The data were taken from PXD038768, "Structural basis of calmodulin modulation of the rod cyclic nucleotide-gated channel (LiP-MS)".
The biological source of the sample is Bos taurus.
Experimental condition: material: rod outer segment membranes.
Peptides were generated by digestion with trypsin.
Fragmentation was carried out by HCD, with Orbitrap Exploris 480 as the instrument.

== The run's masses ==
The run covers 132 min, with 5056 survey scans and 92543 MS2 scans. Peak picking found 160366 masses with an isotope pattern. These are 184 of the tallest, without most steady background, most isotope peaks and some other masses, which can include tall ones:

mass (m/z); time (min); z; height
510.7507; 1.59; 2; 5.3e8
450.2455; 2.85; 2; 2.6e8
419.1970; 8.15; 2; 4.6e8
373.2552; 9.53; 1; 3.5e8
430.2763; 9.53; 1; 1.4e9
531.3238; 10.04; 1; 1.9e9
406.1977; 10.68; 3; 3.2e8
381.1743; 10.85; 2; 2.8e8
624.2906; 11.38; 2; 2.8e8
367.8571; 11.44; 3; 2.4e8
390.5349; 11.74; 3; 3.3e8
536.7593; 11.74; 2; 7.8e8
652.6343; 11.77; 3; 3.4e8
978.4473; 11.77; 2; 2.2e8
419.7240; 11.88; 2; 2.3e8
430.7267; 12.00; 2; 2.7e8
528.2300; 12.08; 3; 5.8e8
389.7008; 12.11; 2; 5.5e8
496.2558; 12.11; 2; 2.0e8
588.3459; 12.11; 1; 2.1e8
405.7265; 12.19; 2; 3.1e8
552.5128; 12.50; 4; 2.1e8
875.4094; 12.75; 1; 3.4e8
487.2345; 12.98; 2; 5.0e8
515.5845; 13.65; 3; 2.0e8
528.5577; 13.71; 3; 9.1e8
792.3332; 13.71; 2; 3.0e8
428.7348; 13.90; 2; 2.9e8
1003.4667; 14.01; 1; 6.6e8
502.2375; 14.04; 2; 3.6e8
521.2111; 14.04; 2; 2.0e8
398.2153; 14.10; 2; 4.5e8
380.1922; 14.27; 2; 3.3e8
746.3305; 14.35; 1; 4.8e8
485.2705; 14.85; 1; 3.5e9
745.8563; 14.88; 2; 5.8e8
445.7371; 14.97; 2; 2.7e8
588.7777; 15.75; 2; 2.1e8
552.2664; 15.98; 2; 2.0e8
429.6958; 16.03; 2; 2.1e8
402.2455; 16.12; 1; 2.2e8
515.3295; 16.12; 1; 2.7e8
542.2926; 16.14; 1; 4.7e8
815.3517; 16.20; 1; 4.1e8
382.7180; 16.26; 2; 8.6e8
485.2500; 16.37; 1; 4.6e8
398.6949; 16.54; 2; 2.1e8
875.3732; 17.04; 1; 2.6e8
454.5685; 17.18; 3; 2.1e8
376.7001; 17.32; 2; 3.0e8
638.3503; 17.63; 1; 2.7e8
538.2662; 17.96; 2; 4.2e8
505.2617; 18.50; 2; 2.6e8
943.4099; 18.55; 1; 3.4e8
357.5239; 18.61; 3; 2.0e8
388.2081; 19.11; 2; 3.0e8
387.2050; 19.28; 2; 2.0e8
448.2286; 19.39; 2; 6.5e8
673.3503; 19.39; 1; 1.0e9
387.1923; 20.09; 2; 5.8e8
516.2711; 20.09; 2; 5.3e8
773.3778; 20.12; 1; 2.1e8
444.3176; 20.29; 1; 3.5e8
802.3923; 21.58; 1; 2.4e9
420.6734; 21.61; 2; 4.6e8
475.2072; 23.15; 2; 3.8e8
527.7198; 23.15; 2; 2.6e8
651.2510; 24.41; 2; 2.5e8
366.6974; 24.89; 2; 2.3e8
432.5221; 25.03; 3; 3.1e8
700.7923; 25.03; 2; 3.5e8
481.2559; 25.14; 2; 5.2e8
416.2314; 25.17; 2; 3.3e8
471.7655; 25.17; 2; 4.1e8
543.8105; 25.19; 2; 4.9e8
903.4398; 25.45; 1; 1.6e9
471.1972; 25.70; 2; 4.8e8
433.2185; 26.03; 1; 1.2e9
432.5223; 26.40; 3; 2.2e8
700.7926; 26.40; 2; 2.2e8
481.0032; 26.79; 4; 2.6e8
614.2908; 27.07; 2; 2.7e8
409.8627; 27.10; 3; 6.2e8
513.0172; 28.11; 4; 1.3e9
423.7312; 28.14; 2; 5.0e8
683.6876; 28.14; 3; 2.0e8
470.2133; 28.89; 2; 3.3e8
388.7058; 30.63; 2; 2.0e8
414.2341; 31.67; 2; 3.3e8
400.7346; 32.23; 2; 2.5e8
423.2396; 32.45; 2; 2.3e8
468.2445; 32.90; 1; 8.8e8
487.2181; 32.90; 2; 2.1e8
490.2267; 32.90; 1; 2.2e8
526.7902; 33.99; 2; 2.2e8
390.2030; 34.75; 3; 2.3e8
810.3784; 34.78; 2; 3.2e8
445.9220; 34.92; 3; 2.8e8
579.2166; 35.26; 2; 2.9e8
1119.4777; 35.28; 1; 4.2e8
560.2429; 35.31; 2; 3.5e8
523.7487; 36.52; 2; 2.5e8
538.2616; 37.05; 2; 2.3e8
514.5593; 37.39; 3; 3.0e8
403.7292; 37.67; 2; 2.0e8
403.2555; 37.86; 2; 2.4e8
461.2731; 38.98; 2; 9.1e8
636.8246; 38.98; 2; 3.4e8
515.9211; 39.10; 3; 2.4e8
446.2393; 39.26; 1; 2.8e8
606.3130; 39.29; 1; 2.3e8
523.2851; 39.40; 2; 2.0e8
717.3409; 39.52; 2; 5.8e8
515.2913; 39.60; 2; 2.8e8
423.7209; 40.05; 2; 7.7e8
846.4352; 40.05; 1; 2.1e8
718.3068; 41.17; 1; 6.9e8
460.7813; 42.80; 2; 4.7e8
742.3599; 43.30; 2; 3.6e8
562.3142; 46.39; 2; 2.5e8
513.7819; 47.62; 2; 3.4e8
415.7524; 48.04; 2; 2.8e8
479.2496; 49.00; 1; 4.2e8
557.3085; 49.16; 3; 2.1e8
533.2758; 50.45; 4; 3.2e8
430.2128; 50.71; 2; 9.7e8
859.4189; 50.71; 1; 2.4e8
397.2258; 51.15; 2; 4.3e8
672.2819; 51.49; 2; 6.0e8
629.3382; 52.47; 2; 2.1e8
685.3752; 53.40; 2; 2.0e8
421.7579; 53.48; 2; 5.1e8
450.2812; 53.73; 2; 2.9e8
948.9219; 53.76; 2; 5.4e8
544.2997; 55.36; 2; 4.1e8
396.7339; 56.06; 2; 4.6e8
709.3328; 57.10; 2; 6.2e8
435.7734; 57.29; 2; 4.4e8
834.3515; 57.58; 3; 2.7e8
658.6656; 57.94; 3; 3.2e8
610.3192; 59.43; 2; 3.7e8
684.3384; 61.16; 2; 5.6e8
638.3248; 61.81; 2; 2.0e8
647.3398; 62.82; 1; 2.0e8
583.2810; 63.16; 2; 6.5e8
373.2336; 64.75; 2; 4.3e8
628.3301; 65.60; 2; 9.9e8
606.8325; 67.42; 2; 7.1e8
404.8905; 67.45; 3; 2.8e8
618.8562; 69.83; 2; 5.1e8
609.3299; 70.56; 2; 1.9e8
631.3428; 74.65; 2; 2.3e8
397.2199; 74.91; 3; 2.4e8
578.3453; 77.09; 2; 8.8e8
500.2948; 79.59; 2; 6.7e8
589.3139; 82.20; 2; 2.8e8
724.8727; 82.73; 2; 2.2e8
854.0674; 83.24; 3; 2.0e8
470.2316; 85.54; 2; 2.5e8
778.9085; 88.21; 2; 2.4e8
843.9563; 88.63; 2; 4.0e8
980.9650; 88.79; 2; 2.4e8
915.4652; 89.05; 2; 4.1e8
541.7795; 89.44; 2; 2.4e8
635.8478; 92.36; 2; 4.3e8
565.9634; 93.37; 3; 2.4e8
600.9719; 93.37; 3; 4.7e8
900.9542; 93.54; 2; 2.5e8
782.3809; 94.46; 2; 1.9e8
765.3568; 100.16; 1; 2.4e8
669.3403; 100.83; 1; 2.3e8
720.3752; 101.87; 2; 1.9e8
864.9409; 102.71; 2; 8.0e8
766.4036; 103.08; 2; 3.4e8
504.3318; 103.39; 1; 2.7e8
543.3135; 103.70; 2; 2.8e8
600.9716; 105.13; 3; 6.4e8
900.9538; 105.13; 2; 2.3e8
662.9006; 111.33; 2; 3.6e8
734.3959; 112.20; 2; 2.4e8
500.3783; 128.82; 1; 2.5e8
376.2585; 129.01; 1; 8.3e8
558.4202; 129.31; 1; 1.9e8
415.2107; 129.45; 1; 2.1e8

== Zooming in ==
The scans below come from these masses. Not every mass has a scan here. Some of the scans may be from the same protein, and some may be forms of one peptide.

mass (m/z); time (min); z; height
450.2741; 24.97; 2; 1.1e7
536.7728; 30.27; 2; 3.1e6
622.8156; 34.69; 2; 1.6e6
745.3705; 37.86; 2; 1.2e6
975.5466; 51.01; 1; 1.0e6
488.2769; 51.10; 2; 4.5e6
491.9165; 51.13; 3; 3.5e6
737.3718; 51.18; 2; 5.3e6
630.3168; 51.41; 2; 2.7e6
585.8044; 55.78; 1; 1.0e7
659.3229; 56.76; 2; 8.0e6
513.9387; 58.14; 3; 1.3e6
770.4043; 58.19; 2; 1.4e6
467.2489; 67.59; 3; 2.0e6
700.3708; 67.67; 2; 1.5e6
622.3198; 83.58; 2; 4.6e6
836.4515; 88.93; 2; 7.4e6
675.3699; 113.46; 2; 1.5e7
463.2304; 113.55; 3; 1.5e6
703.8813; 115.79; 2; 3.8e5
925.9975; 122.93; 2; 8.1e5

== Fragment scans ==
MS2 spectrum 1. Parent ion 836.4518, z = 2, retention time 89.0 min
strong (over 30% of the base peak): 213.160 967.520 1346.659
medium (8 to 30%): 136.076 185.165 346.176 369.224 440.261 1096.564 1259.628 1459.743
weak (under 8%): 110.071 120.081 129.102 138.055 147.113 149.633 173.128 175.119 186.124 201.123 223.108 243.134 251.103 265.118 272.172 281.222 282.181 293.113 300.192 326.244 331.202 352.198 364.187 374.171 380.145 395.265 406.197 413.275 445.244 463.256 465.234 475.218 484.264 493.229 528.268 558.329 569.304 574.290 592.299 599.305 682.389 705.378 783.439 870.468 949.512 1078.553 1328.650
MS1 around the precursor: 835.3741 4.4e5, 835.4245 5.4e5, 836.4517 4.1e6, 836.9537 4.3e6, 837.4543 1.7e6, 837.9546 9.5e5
Shortlist:
* LVISYEPSTLEAPPR - almost certain, 99%
Fragment ions:
ion	m/z
y1	175.12
y2	272.17
y3	369.22
y4	440.26
y5	569.30
y6	682.39
y7	783.44
y8	870.47
y9	967.52
y9^2	484.26
y10	1096.56
y11	1259.63
y12	1346.66
y13	1459.74
b2	213.16
b3	326.24
b4	413.28
b6	705.38
y3-NH3	352.20
y9-H2O	949.51
y10-H2O	1078.55
y12-H2O	1328.65
b4-H2O	395.27
b5-H2O	558.33
a2	185.17
IS-CO internal	173.13
IS internal	201.12
SY-CO internal	223.11
LE internal	243.13
SY internal	251.10
YE-CO internal	265.12
VIS-H2O internal	282.18
YE internal	293.11
VIS internal	300.19
ISY-H2O internal	346.18
ISY internal	364.19
SYE internal	380.15
VISY internal	463.26
ISYE internal	493.23
PSTLE internal	528.27
PSTLEA internal	599.31
Imm-Y	136.08

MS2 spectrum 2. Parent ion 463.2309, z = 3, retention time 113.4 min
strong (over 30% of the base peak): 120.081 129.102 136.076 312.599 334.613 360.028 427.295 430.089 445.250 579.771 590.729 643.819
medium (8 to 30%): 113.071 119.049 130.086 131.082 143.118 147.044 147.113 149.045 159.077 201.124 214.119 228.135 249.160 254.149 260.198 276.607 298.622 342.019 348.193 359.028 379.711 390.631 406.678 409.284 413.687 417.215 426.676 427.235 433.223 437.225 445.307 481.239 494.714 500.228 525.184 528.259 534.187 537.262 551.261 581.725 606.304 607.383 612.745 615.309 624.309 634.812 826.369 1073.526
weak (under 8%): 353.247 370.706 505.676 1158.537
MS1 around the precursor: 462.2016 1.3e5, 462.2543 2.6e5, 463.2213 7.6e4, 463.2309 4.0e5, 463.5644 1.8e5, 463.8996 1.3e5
Shortlist:
* TGGVAEDIAYILK and a calcium ion in place of two protons (+37.947 Da), position not fixed by the fragments - highly likely, 90%
Fragment ions:
ion	m/z
y1	147.11
y2	260.20
y5	607.38
y7^2	437.23
y9	1073.53
y9^2	537.26
y11^2	615.31
y12^2	643.82
b2	159.08
y1-H2O	129.10
y1-NH3	130.09
y9-H2O^2	528.26
y11-H2O^2	606.30
y12-H2O^2	634.81
a2	131.08
GGV internal	214.12
GVA internal	228.14
IAY internal	348.19
Imm-Y	136.08

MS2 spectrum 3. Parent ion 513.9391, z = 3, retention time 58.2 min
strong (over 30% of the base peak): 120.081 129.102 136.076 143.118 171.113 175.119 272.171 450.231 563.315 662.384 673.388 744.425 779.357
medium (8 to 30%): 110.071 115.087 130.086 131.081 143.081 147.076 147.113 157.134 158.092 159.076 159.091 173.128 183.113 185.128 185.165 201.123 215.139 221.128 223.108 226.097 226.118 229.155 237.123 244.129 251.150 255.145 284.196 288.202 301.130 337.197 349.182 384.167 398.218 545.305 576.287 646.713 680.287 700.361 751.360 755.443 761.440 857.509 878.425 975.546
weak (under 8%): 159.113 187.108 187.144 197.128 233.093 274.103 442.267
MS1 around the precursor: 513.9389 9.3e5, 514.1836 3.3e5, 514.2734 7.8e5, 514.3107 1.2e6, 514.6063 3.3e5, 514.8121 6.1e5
Shortlist:
* YSADKDVVVLTSSR - almost certain, 99%
Fragment ions:
ion	m/z
y1	175.12
y3	349.18
y4	450.23
y5	563.32
y6	662.38
y9	975.55
b6	680.29
b7	779.36
b8	878.43
y1-NH3	158.09
y5-H2O	545.31
y7-NH3	744.43
b2-H2O	233.09
a2	223.11
a7	751.36
SAD internal	274.10
KDVV internal	442.27
Imm-Y	136.08

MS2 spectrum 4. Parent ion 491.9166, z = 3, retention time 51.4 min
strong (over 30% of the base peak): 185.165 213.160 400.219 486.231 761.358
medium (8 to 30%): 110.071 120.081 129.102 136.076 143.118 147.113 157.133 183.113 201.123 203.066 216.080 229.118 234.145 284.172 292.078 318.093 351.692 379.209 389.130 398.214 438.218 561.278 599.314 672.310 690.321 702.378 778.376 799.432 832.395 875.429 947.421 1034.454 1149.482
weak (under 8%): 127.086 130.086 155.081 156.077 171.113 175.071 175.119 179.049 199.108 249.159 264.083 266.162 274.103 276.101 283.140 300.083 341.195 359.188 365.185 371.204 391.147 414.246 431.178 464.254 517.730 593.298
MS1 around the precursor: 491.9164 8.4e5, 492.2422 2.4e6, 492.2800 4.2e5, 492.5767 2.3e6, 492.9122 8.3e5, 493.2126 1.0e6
Shortlist:
* RVDDIPGQEVMSK - almost certain, 99%
Fragment ions:
ion	m/z
y1	147.11
y2	234.15
y3	365.19
y4	464.25
y5	593.30
y7	778.38
y8	875.43
y8^2	438.22
b3	371.20
b4	486.23
b5	599.31
y1-H2O	129.10
y1-NH3	130.09
b2-NH3^2	120.08
PGQ internal	283.14

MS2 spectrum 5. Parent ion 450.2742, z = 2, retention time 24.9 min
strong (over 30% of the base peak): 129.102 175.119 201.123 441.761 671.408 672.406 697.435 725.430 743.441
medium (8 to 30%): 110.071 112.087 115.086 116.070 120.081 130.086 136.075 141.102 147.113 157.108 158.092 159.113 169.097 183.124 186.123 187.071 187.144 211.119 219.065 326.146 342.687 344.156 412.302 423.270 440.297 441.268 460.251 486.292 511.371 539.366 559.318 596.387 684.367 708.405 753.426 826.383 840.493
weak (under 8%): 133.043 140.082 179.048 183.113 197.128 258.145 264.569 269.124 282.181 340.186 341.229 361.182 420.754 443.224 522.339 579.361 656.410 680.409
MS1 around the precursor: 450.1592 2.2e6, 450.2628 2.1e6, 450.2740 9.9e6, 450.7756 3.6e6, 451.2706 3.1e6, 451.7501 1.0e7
Shortlist:
* RAIVVGER - almost certain, 99%
Fragment ions:
ion	m/z
y1	175.12
y3	361.18
y4	460.25
y5	559.32
y6	672.41
y7	743.44
b3	341.23
b4	440.30
b5	539.37
b6	596.39
b7	725.43
y1-H2O	157.11
y1-NH3	158.09
y3-NH3	344.16
y4-NH3	443.22
b2-NH3	211.12
b4-NH3	423.27
b5-NH3	522.34
b6-NH3	579.36
b7-NH3	708.41
a4	412.30
a5	511.37
a7	697.44
precursor-H2O^2	441.27
precursor-NH3^2	441.76
GE internal	187.07
Imm-R-NH3	112.09

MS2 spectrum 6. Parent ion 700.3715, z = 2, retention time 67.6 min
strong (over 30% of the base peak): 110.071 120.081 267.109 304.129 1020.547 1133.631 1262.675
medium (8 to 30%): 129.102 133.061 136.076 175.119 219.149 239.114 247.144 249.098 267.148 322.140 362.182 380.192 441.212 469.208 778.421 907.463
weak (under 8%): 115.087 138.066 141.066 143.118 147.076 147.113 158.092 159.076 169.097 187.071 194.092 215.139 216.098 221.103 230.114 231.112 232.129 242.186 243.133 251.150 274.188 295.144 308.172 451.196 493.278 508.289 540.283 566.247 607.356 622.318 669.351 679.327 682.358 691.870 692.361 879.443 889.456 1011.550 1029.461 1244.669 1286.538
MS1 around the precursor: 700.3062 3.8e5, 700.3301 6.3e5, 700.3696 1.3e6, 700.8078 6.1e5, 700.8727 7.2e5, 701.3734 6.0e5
Shortlist:
* HEILEGNVGYLR - almost certain, 99%
Fragment ions:
ion	m/z
y1	175.12
y4	508.29
y5	607.36
y7	778.42
y8	907.46
y9	1020.55
y10	1133.63
y11	1262.68
b2	267.11
b3	380.19
b4	493.28
b5	622.32
y1-NH3	158.09
y8-H2O	889.46
y11-H2O	1244.67
b2-H2O	249.10
b3-H2O	362.18
a2	239.11
EG-CO internal	159.08
EG internal	187.07
EI-CO internal	215.14
EI internal	243.13
Imm-H	110.07
Imm-Y	136.08

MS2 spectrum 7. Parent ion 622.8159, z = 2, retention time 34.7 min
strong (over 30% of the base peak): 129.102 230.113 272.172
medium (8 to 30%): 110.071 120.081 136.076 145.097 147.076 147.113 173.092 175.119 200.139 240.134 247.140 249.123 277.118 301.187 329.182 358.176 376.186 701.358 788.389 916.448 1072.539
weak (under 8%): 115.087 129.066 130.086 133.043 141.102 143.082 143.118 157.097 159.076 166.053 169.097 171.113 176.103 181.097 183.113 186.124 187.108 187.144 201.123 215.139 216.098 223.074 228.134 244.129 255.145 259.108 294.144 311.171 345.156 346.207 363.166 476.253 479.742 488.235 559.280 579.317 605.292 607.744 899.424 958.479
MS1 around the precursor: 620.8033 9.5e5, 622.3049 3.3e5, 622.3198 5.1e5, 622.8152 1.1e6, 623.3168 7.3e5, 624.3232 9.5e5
Shortlist:
* TAGVQSSLNDPR - almost certain, 99%
Fragment ions:
ion	m/z
y1	175.12
y2	272.17
y6	701.36
y7	788.39
y8	916.45
y10	1072.54
b2	173.09
b3	230.11
b4	329.18
y2-NH3	255.15
y8-NH3	899.42
b4-H2O	311.17
a2	145.10
a4	301.19
AG internal	129.07
GV-CO internal	129.10
GV internal	157.10
SL-H2O internal	183.11
VQ-CO internal	200.14
SL internal	201.12
QS internal	216.10
VQ internal	228.13

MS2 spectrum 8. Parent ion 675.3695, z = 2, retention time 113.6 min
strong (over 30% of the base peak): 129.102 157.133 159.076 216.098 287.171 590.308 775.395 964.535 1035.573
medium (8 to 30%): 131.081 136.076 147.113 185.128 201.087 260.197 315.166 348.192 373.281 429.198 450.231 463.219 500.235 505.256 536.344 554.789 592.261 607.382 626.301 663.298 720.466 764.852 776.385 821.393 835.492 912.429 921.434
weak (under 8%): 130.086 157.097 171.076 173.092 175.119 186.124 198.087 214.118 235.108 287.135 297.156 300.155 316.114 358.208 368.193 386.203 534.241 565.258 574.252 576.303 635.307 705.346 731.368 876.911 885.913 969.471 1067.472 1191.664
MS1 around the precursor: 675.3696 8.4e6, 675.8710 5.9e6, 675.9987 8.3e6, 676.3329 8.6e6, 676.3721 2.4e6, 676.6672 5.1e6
Compared with scan 2, the neutral mass is about 37.95 Da lighter. The peaks in common include scan 2's b2, y1, y2 and y5. Moved by the same mass: that scan's y9 to 1035.57.
Shortlist:
* TGGVAEDIAYILK - almost certain, 99%
Fragment ions:
ion	m/z
y1	147.11
y2	260.20
y3	373.28
y4	536.34
y5	607.38
y6	720.47
y7	835.49
y8	964.54
y9	1035.57
y11	1191.66
b2	159.08
b3	216.10
b4	315.17
b5	386.20
y1-H2O	129.10
y1-NH3	130.09
b3-H2O	198.09
b4-H2O	297.16
b5-H2O	368.19
a2	131.08
a4	287.17
a5	358.21
GV internal	157.10
IA-CO internal	157.13
AE-CO internal	173.09
IA internal	185.13
AE internal	201.09
GGV internal	214.12
AY internal	235.11
VAE internal	300.16
AED internal	316.11
IAY internal	348.19
AEDI internal	429.20
DIAY internal	463.22
Imm-Y	136.08

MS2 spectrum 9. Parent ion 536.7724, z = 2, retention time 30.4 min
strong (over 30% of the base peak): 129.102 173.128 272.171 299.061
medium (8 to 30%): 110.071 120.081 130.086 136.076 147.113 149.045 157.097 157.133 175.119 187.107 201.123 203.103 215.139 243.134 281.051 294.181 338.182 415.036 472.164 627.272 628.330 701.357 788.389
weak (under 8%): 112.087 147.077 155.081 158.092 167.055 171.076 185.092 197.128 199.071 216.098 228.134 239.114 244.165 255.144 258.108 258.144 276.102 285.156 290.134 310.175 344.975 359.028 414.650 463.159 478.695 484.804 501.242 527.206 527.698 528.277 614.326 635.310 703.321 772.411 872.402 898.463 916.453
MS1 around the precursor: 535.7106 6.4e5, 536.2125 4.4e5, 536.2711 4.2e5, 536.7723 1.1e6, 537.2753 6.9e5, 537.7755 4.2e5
Relative to scan 7, this peptide measures about 172.09 Da lighter. Shared peaks include that scan's y1, y2, y6, y7 and y8. Moved by the same mass: scan 7's b4 to 157.10 (b2 here).
Shortlist:
* GVQSSLNDPR - almost certain, 99%
Fragment ions:
ion	m/z
y1	175.12
y2	272.17
y4	501.24
y5	614.33
y6	701.36
y7	788.39
y8	916.45
b2	157.10
b3	285.16
y1-NH3	158.09
y2-NH3	255.14
a2	129.10
Imm-R-NH3	112.09

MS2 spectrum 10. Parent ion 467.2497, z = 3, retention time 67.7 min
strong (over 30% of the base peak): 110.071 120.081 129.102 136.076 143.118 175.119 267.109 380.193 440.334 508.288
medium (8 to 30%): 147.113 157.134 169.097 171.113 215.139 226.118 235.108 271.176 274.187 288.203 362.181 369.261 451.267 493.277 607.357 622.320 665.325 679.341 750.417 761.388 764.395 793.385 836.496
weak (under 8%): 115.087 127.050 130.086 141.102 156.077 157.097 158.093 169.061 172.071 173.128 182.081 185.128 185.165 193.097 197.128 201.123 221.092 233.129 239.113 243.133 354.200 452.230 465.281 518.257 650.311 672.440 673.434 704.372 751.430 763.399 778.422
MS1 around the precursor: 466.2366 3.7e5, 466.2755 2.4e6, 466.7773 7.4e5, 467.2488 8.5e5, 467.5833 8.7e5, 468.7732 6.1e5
Same neutral mass as scan 6, at another charge and at about the same time. Shared peaks include scan 6's b2, b3, b4, b5, y1, y4, y5 and y7.
Shortlist:
* HEILEGNVGYLR - almost certain, 99%
Fragment ions:
ion	m/z
y1	175.12
y2	288.20
y3	451.27
y4	508.29
y5	607.36
y7	778.42
b2	267.11
b3	380.19
b4	493.28
b5	622.32
b6	679.34
b7	793.39
y1-NH3	158.09
y2-NH3	271.18
y6-NH3	704.37
y7-NH3	761.39
b3-H2O	362.18
a2	239.11
a4	465.28
VG-CO internal	129.10
VG internal	157.10
GN internal	172.07
GY-CO internal	193.10
EI-CO internal	215.14
GY internal	221.09
EI internal	243.13
Imm-H	110.07
Imm-Y	136.08

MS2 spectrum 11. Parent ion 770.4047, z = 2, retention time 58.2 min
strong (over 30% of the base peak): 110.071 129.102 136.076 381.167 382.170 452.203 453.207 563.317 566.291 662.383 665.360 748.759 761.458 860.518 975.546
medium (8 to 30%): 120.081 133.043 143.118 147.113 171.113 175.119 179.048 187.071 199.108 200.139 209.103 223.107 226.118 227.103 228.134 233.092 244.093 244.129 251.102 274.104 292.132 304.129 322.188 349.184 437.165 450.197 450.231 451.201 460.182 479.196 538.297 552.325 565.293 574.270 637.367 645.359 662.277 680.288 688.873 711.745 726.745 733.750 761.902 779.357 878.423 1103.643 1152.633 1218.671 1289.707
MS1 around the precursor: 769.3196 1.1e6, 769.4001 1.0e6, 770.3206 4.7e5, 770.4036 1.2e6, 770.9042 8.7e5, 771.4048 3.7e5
Same neutral mass as scan 3, at another charge and at about the same time. The peaks in common include scan 3's b7, b8, y1, y3, y4, y5, y6 and y9.
Shortlist:
* YSADKDVVVLTSSR - almost certain, 99%
Fragment ions:
ion	m/z
y1	175.12
y3	349.18
y4	450.23
y5	563.32
y6	662.38
y7	761.46
y8	860.52
y9	975.55
y10	1103.64
y10^2	552.33
y11	1218.67
y12	1289.71
y12^2	645.36
y13^2	688.87
b2	251.10
b4	437.17
b6	680.29
b7	779.36
b8	878.42
b2-H2O	233.09
b3-H2O	304.13
b6-H2O	662.28
a2	223.11
AD internal	187.07
DK internal	244.13
SAD internal	274.10
Imm-Y	136.08

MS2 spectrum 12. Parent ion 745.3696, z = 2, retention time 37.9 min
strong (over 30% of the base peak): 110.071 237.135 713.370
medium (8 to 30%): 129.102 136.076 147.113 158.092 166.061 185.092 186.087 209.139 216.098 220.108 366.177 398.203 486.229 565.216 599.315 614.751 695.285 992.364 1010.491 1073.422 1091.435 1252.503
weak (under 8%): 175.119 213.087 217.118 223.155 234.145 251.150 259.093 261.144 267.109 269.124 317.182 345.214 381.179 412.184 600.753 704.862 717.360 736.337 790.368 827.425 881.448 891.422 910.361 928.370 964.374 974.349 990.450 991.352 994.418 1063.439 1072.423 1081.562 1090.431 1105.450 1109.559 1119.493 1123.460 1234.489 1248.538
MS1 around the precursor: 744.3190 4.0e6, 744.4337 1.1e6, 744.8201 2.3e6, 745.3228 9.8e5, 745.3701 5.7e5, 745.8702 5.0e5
Compared with scan 4, this peptide measures about 16.00 Da heavier. Recurring here: scan 4's b4, b5, y1 and y2. Shifted by that mass: that scan's y3 to 381.18, y8 to 891.42.
Shortlist:
* RVDDIPGQEVM[Oxidation]SK - highly likely, 90%
Fragment ions:
ion	m/z
y1	147.11
y2	234.15
y3	381.18
y8	891.42
b4	486.23
b5	599.32
b8	881.45
b9	1010.49
b10	1109.56
y1-H2O	129.10
y2-NH3	217.12
y3-CH4SO	317.18
y8-CH4SO	827.43
a10	1081.56
precursor-CH4SO^2	713.37

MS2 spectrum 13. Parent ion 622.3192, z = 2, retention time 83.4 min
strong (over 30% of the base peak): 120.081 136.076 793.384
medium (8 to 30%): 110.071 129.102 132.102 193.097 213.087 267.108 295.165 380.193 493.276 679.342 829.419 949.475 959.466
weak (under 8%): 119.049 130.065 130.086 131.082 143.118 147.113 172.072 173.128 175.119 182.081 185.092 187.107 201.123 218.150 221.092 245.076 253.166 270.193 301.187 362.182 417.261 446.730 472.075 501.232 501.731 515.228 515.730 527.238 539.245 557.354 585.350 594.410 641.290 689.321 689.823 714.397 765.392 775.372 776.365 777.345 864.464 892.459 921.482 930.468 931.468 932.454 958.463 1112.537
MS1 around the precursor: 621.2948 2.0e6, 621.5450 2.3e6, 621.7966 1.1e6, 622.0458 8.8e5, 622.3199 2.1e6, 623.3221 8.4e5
Against scan 10, this peptide measures about 156.10 Da lighter. The peaks in common include scan 10's b2, b3, b4, b6 and b7. Shifted by that mass: that scan's y2 to 132.10 (y1 here), y3 to 295.17 (y2 here).
Shortlist:
* HEILEGNVGYL - almost certain, 99%
Fragment ions:
ion	m/z
y1	132.10
y2	295.17
b2	267.11
b3	380.19
b4	493.28
b6	679.34
b7	793.38
b8	892.46
b8^2	446.73
b9	949.48
b10	1112.54
b3-H2O	362.18
b7-H2O	775.37
b9-H2O	931.47
b9-NH3	932.45
a7	765.39
a9	921.48
GN internal	172.07
GY-CO internal	193.10
GY internal	221.09
Imm-H	110.07
Imm-Y	136.08

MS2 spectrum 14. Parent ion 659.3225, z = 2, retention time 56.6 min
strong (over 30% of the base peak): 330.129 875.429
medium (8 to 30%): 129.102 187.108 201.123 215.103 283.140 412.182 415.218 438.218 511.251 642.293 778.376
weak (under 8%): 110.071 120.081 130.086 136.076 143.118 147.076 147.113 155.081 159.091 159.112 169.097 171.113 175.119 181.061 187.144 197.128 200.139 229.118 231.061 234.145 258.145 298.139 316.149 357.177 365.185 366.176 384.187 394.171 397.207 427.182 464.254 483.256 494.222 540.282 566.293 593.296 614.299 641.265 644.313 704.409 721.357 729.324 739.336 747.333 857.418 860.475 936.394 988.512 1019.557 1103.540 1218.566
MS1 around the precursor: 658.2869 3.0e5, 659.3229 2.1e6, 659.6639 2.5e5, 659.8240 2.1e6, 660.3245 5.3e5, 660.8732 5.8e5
Against scan 4, this peptide measures about 156.10 Da lighter. Shared peaks include scan 4's y1, y2, y3, y4, y5, y7, y8 and y8^2. Moved by the same mass: scan 4's b3 to 215.10 (b2 here), b4 to 330.13 (b3 here).
Shortlist:
* VDDIPGQEVMSK - almost certain, 99%
Fragment ions:
ion	m/z
y1	147.11
y2	234.15
y3	365.19
y4	464.25
y5	593.30
y6	721.36
y7	778.38
y8	875.43
y8^2	438.22
y9	988.51
y10	1103.54
y11	1218.57
b2	215.10
b3	330.13
y1-H2O	129.10
y1-NH3	130.09
y8-H2O	857.42
a2	187.11
PG internal	155.08
DI-CO internal	201.12
DI internal	229.12
DD internal	231.06
PGQ internal	283.14
QEV internal	357.18
PGQE internal	412.18
PGQEV internal	511.25
PGQEVM internal	642.29

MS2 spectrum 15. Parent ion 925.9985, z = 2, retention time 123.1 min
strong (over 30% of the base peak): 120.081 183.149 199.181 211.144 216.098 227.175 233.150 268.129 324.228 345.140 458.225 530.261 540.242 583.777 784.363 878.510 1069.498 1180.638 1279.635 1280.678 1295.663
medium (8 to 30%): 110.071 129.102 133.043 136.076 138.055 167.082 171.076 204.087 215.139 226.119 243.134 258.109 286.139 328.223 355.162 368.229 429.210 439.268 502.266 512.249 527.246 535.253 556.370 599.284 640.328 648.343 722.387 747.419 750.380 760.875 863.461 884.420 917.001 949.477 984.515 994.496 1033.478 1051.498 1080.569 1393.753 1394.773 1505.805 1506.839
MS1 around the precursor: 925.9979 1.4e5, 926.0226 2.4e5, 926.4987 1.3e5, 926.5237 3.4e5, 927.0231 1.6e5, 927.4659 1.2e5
Shortlist:
* SQEILSISDPQTLAHVL - almost certain, 99%
Fragment ions:
ion	m/z
y3	368.23
y4	439.27
y8	878.51
y10	1080.57
y12	1280.68
y14	1506.84
b2	216.10
b3	345.14
b4	458.23
b6-H2O	640.33
PQTLAH internal	648.34
Imm-H	110.07

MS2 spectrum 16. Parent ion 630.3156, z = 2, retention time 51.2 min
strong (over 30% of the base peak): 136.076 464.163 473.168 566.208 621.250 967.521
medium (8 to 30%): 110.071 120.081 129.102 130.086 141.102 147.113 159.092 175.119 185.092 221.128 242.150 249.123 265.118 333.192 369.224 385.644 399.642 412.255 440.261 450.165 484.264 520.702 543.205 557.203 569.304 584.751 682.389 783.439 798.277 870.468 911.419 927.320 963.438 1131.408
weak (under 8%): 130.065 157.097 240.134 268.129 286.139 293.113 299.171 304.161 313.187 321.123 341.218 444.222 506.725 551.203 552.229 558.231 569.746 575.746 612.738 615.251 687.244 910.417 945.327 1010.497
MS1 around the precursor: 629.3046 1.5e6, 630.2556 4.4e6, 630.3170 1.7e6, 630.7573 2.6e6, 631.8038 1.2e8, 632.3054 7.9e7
Compared with scan 1, the neutral mass is about 412.27 Da lighter. Shared peaks include that scan's y3, y4, y5, y6, y7, y8, y9 and y9^2. Moved by the same mass: that scan's b6 to 293.11 (b2 here).
Shortlist:
* YEPSTLEAPPR - almost certain, 99%
Fragment ions:
ion	m/z
y1	175.12
y3	369.22
y4	440.26
y5	569.30
y6	682.39
y7	783.44
y8	870.47
y9	967.52
y9^2	484.26
b2	293.11
a2	265.12
PST-H2O internal	268.13
PST internal	286.14
Imm-Y	136.08

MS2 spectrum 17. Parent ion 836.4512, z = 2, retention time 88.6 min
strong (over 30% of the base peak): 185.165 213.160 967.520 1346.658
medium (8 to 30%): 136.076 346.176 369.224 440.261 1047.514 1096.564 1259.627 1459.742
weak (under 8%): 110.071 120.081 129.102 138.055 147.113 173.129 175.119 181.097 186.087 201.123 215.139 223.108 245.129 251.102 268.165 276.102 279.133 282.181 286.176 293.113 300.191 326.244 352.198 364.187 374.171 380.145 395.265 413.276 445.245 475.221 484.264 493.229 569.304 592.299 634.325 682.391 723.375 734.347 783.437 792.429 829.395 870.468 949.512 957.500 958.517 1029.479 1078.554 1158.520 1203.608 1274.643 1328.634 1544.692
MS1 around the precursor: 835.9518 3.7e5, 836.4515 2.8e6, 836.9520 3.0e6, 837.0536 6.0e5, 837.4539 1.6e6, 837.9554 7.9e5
The same precursor as scan 1 and at about the same time. Shared peaks include scan 1's y7, y8, y9, y9^2, y10, y11, y12 and y13.
Shortlist:
* LVISYEPSTLEAPPR - almost certain, 99%
Fragment ions:
ion	m/z
y1	175.12
y3	369.22
y4	440.26
y5	569.30
y6	682.39
y7	783.44
y8	870.47
y9	967.52
y9^2	484.26
y10	1096.56
y11	1259.63
y12	1346.66
y13	1459.74
b2	213.16
b3	326.24
b4	413.28
y3-NH3	352.20
y9-H2O	949.51
y10-H2O	1078.55
b4-H2O	395.27
a2	185.17
IS-CO internal	173.13
IS internal	201.12
TL internal	215.14
SY-CO internal	223.11
SY internal	251.10
VIS-H2O internal	282.18
YE internal	293.11
VIS internal	300.19
ISY-H2O internal	346.18
ISY internal	364.19
SYE internal	380.15
ISYE internal	493.23
Imm-Y	136.08
Further peaks fit a co-eluting peptide: AITIAGVPQSVTEC[Carbamidomethyl]VK, charge 2, m/z 836.95; its peaks: y1 147.11, b3 286.18, y9 1047.51, y11 1203.61, y12 1274.64

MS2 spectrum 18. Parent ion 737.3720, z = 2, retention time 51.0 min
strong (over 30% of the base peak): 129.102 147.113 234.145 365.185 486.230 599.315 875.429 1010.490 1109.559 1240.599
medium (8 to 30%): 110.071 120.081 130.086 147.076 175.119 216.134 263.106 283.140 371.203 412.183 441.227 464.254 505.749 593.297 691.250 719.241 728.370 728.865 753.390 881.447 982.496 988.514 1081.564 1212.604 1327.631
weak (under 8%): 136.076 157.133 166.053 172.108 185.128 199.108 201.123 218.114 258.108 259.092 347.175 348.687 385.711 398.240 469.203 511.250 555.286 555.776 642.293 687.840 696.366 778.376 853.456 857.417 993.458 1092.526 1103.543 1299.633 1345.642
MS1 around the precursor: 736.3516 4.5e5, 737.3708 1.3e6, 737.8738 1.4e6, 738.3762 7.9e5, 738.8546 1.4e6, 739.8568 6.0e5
The same neutral mass as scan 4, at another charge and at about the same time. Shared peaks include that scan's b5, y1, y2, y3, y4, y5, y7 and y8.
Shortlist:
* RVDDIPGQEVMSK - almost certain, 99%
Fragment ions:
ion	m/z
y1	147.11
y2	234.15
y3	365.19
y4	464.25
y5	593.30
y7	778.38
y8	875.43
y9	988.51
y10	1103.54
b3	371.20
b4	486.23
b5	599.32
b6	696.37
b6^2	348.69
b7	753.39
b8	881.45
b8^2	441.23
b9	1010.49
b9^2	505.75
b10	1109.56
b10^2	555.29
b11	1240.60
b12	1327.63
y1-H2O	129.10
y1-NH3	130.09
y2-H2O	216.13
y3-H2O	347.18
y8-H2O	857.42
y12-H2O	1299.63
b4-NH3	469.20
b9-NH3	993.46
b10-NH3	1092.53
a8	853.46
a9	982.50
a10	1081.56
a11	1212.60
precursor-H2O^2	728.37
precursor-NH3^2	728.87
QE internal	258.11
PGQ internal	283.14
PGQE internal	412.18
PGQEV internal	511.25
PGQEVM internal	642.29

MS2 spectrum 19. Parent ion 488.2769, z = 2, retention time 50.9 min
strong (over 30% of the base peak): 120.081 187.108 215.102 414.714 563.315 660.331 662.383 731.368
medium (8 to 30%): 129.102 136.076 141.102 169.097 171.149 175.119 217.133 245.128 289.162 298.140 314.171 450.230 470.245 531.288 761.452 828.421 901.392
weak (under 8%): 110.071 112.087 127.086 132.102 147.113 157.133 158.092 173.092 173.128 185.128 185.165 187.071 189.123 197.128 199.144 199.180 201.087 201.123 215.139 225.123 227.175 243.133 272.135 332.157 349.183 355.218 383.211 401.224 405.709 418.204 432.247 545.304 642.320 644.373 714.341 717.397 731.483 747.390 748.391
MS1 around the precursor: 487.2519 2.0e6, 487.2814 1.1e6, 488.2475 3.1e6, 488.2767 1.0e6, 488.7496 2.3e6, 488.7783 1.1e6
Relative to scan 11, the neutral mass is about 564.26 Da lighter. The peaks in common include that scan's y1, y3, y4, y5, y6 and y7. Moved by the same mass: that scan's b7 to 215.10 (b2 here), b8 to 314.17 (b3 here).
Shortlist:
* DVVVLTSSR - almost certain, 99%
Fragment ions:
ion	m/z
y1	175.12
y3	349.18
y4	450.23
y5	563.32
y6	662.38
y7	761.45
b2	215.10
b3	314.17
y1-NH3	158.09
y3-NH3	332.16
y5-H2O	545.30
y6-H2O	644.37
a2	187.11
Imm-R-NH3	112.09
Further peaks fit a co-eluting peptide: FPAELENR, charge 2, m/z 488.25; its peaks: b2 245.13, y2 289.16, y3 418.20, y4 531.29, y5 660.33, y6 731.37, y7 828.42

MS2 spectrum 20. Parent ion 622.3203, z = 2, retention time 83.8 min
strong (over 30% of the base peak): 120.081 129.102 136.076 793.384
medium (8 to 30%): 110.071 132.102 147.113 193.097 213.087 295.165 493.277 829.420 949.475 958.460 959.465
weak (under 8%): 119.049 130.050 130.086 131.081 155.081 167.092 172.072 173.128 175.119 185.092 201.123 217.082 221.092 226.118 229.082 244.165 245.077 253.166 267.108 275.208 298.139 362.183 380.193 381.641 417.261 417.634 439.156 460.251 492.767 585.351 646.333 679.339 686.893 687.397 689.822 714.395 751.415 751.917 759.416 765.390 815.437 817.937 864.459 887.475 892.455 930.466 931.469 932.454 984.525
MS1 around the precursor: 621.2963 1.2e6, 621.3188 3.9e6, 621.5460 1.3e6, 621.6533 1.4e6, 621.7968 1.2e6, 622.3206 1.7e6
Same precursor as scan 13 and at about the same time. Recurring here: scan 13's b3, b4, b6, b7, b8, b9, y1 and y2.
Shortlist:
* HEILEGNVGYL - almost certain, 99%
Fragment ions:
ion	m/z
y1	132.10
y2	295.17
b2	267.11
b3	380.19
b4	493.28
b6	679.34
b7	793.38
b8	892.46
b9	949.48
b3-H2O	362.18
b9-H2O	931.47
b9-NH3	932.45
a7	765.39
a8	864.46
GN internal	172.07
GY-CO internal	193.10
GY internal	221.09
Imm-H	110.07
Imm-Y	136.08

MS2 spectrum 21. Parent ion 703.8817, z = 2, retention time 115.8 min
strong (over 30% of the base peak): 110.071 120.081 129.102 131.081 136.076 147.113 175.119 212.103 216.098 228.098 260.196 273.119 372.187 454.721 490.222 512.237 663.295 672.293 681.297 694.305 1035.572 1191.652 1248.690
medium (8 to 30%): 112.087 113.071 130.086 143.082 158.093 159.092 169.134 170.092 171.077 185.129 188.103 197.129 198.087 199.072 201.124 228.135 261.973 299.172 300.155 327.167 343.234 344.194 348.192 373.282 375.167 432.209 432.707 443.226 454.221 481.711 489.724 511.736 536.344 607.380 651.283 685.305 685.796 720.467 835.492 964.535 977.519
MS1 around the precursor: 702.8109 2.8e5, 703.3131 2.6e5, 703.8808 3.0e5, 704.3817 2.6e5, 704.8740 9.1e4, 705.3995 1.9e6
Against scan 8, the neutral mass is about 57.02 Da heavier. The peaks in common include scan 8's y3, y4, y5, y6, y7, y8, y9 and y11. Moved by the same mass: that scan's b2 to 216.10, b3 to 273.12, b4 to 372.19, b5 to 443.23.
Shortlist:
* [Carbamidomethyl]-TGGVAEDIAYILK - highly likely, 85%
Fragment ions:
ion	m/z
y1	147.11
y2	260.20
y3	373.28
y4	536.34
y5	607.38
y6	720.47
y7	835.49
y8	964.54
y9	1035.57
y11	1191.65
y12	1248.69
b2	216.10
b3	273.12
b4	372.19
b5	443.23
y1-H2O	129.10
y1-NH3	130.09
b2-H2O	198.09
a1	131.08
a2	188.10
a4	344.19
GVA internal	228.14
VAE internal	300.16
IAY internal	348.19
Imm-Y	136.08

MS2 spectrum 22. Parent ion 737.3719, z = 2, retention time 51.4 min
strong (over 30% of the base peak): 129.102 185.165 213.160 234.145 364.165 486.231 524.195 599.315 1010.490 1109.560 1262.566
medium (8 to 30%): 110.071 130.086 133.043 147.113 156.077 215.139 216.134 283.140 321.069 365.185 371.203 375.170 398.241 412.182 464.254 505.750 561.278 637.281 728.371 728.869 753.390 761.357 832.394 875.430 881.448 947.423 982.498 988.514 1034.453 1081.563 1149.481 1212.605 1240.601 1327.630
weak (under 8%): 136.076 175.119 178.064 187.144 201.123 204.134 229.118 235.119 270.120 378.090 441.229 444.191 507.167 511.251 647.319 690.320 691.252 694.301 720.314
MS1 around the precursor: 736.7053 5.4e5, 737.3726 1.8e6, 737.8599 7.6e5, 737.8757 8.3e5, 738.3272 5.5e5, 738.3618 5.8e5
The same precursor as scan 18 and at about the same time. Recurring here: scan 18's b11, b12, y1, y2, y3, y4, y8 and y9.
Shortlist:
* RVDDIPGQEVMSK - almost certain, 99%
Fragment ions:
ion	m/z
y1	147.11
y2	234.15
y3	365.19
y4	464.25
y8	875.43
y9	988.51
b3	371.20
b4	486.23
b5	599.32
b7	753.39
b8	881.45
b8^2	441.23
b9	1010.49
b9^2	505.75
b10	1109.56
b11	1240.60
b12	1327.63
y1-H2O	129.10
y1-NH3	130.09
y2-H2O	216.13
y7-NH3	761.36
a9	982.50
a10	1081.56
a11	1212.61
precursor-H2O^2	728.37
DI-CO internal	201.12
DI internal	229.12
PGQ internal	283.14
PGQE internal	412.18
PGQEV internal	511.25
precursor-H2O^2 isotope	728.87

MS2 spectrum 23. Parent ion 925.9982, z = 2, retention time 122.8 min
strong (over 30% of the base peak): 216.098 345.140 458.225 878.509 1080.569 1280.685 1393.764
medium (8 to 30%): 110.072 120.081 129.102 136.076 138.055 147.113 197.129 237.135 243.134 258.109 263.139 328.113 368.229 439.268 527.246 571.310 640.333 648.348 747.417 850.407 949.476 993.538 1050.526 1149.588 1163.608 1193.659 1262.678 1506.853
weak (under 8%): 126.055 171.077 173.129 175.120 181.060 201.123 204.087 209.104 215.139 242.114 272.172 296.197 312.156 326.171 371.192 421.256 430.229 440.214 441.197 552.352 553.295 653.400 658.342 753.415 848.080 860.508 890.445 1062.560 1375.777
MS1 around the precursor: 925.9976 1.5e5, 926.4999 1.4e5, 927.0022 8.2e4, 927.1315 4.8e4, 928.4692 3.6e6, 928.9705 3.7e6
Same precursor as scan 15 and at about the same time. The peaks in common include that scan's b3, b4, y3, y4, y8, y10, y12 and y14.
Shortlist:
* SQEILSISDPQTLAHVL - almost certain, 99%
Fragment ions:
ion	m/z
y3	368.23
y4	439.27
y5	552.35
y6	653.40
y8	878.51
y9	993.54
y10	1080.57
y11	1193.66
y12	1280.69
y13	1393.76
y14	1506.85
b2	216.10
b3	345.14
b4	458.23
b5	571.31
b6	658.34
y4-H2O	421.26
y10-H2O	1062.56
y12-H2O	1262.68
b3-NH3	328.11
b4-H2O	440.21
b4-NH3	441.20
b5-H2O	553.30
b6-H2O	640.33
b7-H2O	753.42
a4	430.23
LS-CO internal	173.13
TL-H2O internal	197.13
LS internal	201.12
AH internal	209.10
TL internal	215.14
HV internal	237.14
EI internal	243.13
QE internal	258.11
QEI internal	371.19
PQTLAH internal	648.35
Imm-H	110.07

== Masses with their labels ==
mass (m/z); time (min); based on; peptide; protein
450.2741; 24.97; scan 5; RAIVVGER; RBP3
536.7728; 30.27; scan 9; GVQSSLNDPR; RBP3
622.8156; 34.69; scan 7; TAGVQSSLNDPR; RBP3
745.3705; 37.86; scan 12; RVDDIPGQEVM[Oxidation]SK; RBP3
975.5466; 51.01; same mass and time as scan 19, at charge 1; DVVVLTSSR; RBP3
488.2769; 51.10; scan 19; DVVVLTSSR; RBP3
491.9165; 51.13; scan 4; RVDDIPGQEVMSK; RBP3
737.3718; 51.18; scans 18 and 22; RVDDIPGQEVMSK; RBP3
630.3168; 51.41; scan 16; YEPSTLEAPPR; RBP3
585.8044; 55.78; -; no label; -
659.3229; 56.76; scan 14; VDDIPGQEVMSK; RBP3
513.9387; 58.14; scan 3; YSADKDVVVLTSSR; RBP3
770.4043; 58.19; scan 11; YSADKDVVVLTSSR; RBP3
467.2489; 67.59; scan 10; HEILEGNVGYLR; RBP3
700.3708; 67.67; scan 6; HEILEGNVGYLR; RBP3
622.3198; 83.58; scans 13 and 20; HEILEGNVGYL; RBP3
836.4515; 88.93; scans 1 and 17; LVISYEPSTLEAPPR; RBP3
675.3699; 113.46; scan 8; TGGVAEDIAYILK; RBP3
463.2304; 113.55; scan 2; TGGVAEDIAYILK plus a calcium ion in place of two protons (+37.947 Da), site not determined; RBP3
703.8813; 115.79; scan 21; [Carbamidomethyl]-TGGVAEDIAYILK; RBP3
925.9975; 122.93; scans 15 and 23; SQEILSISDPQTLAHVL; RBP3

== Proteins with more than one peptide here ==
- Scans 1, 2, 3, 4, 5, 6, 7, 8, 9, 10, 11, 12, 13, 14, 15, 16, 17, 18, 19, 20, 21, 22 and 23: 13 peptides of Retinol-binding protein 3 (RBP3, P12661). These scans cover residues 58-101, 123-146, 221-247 and 251-258 of its 1286 residues.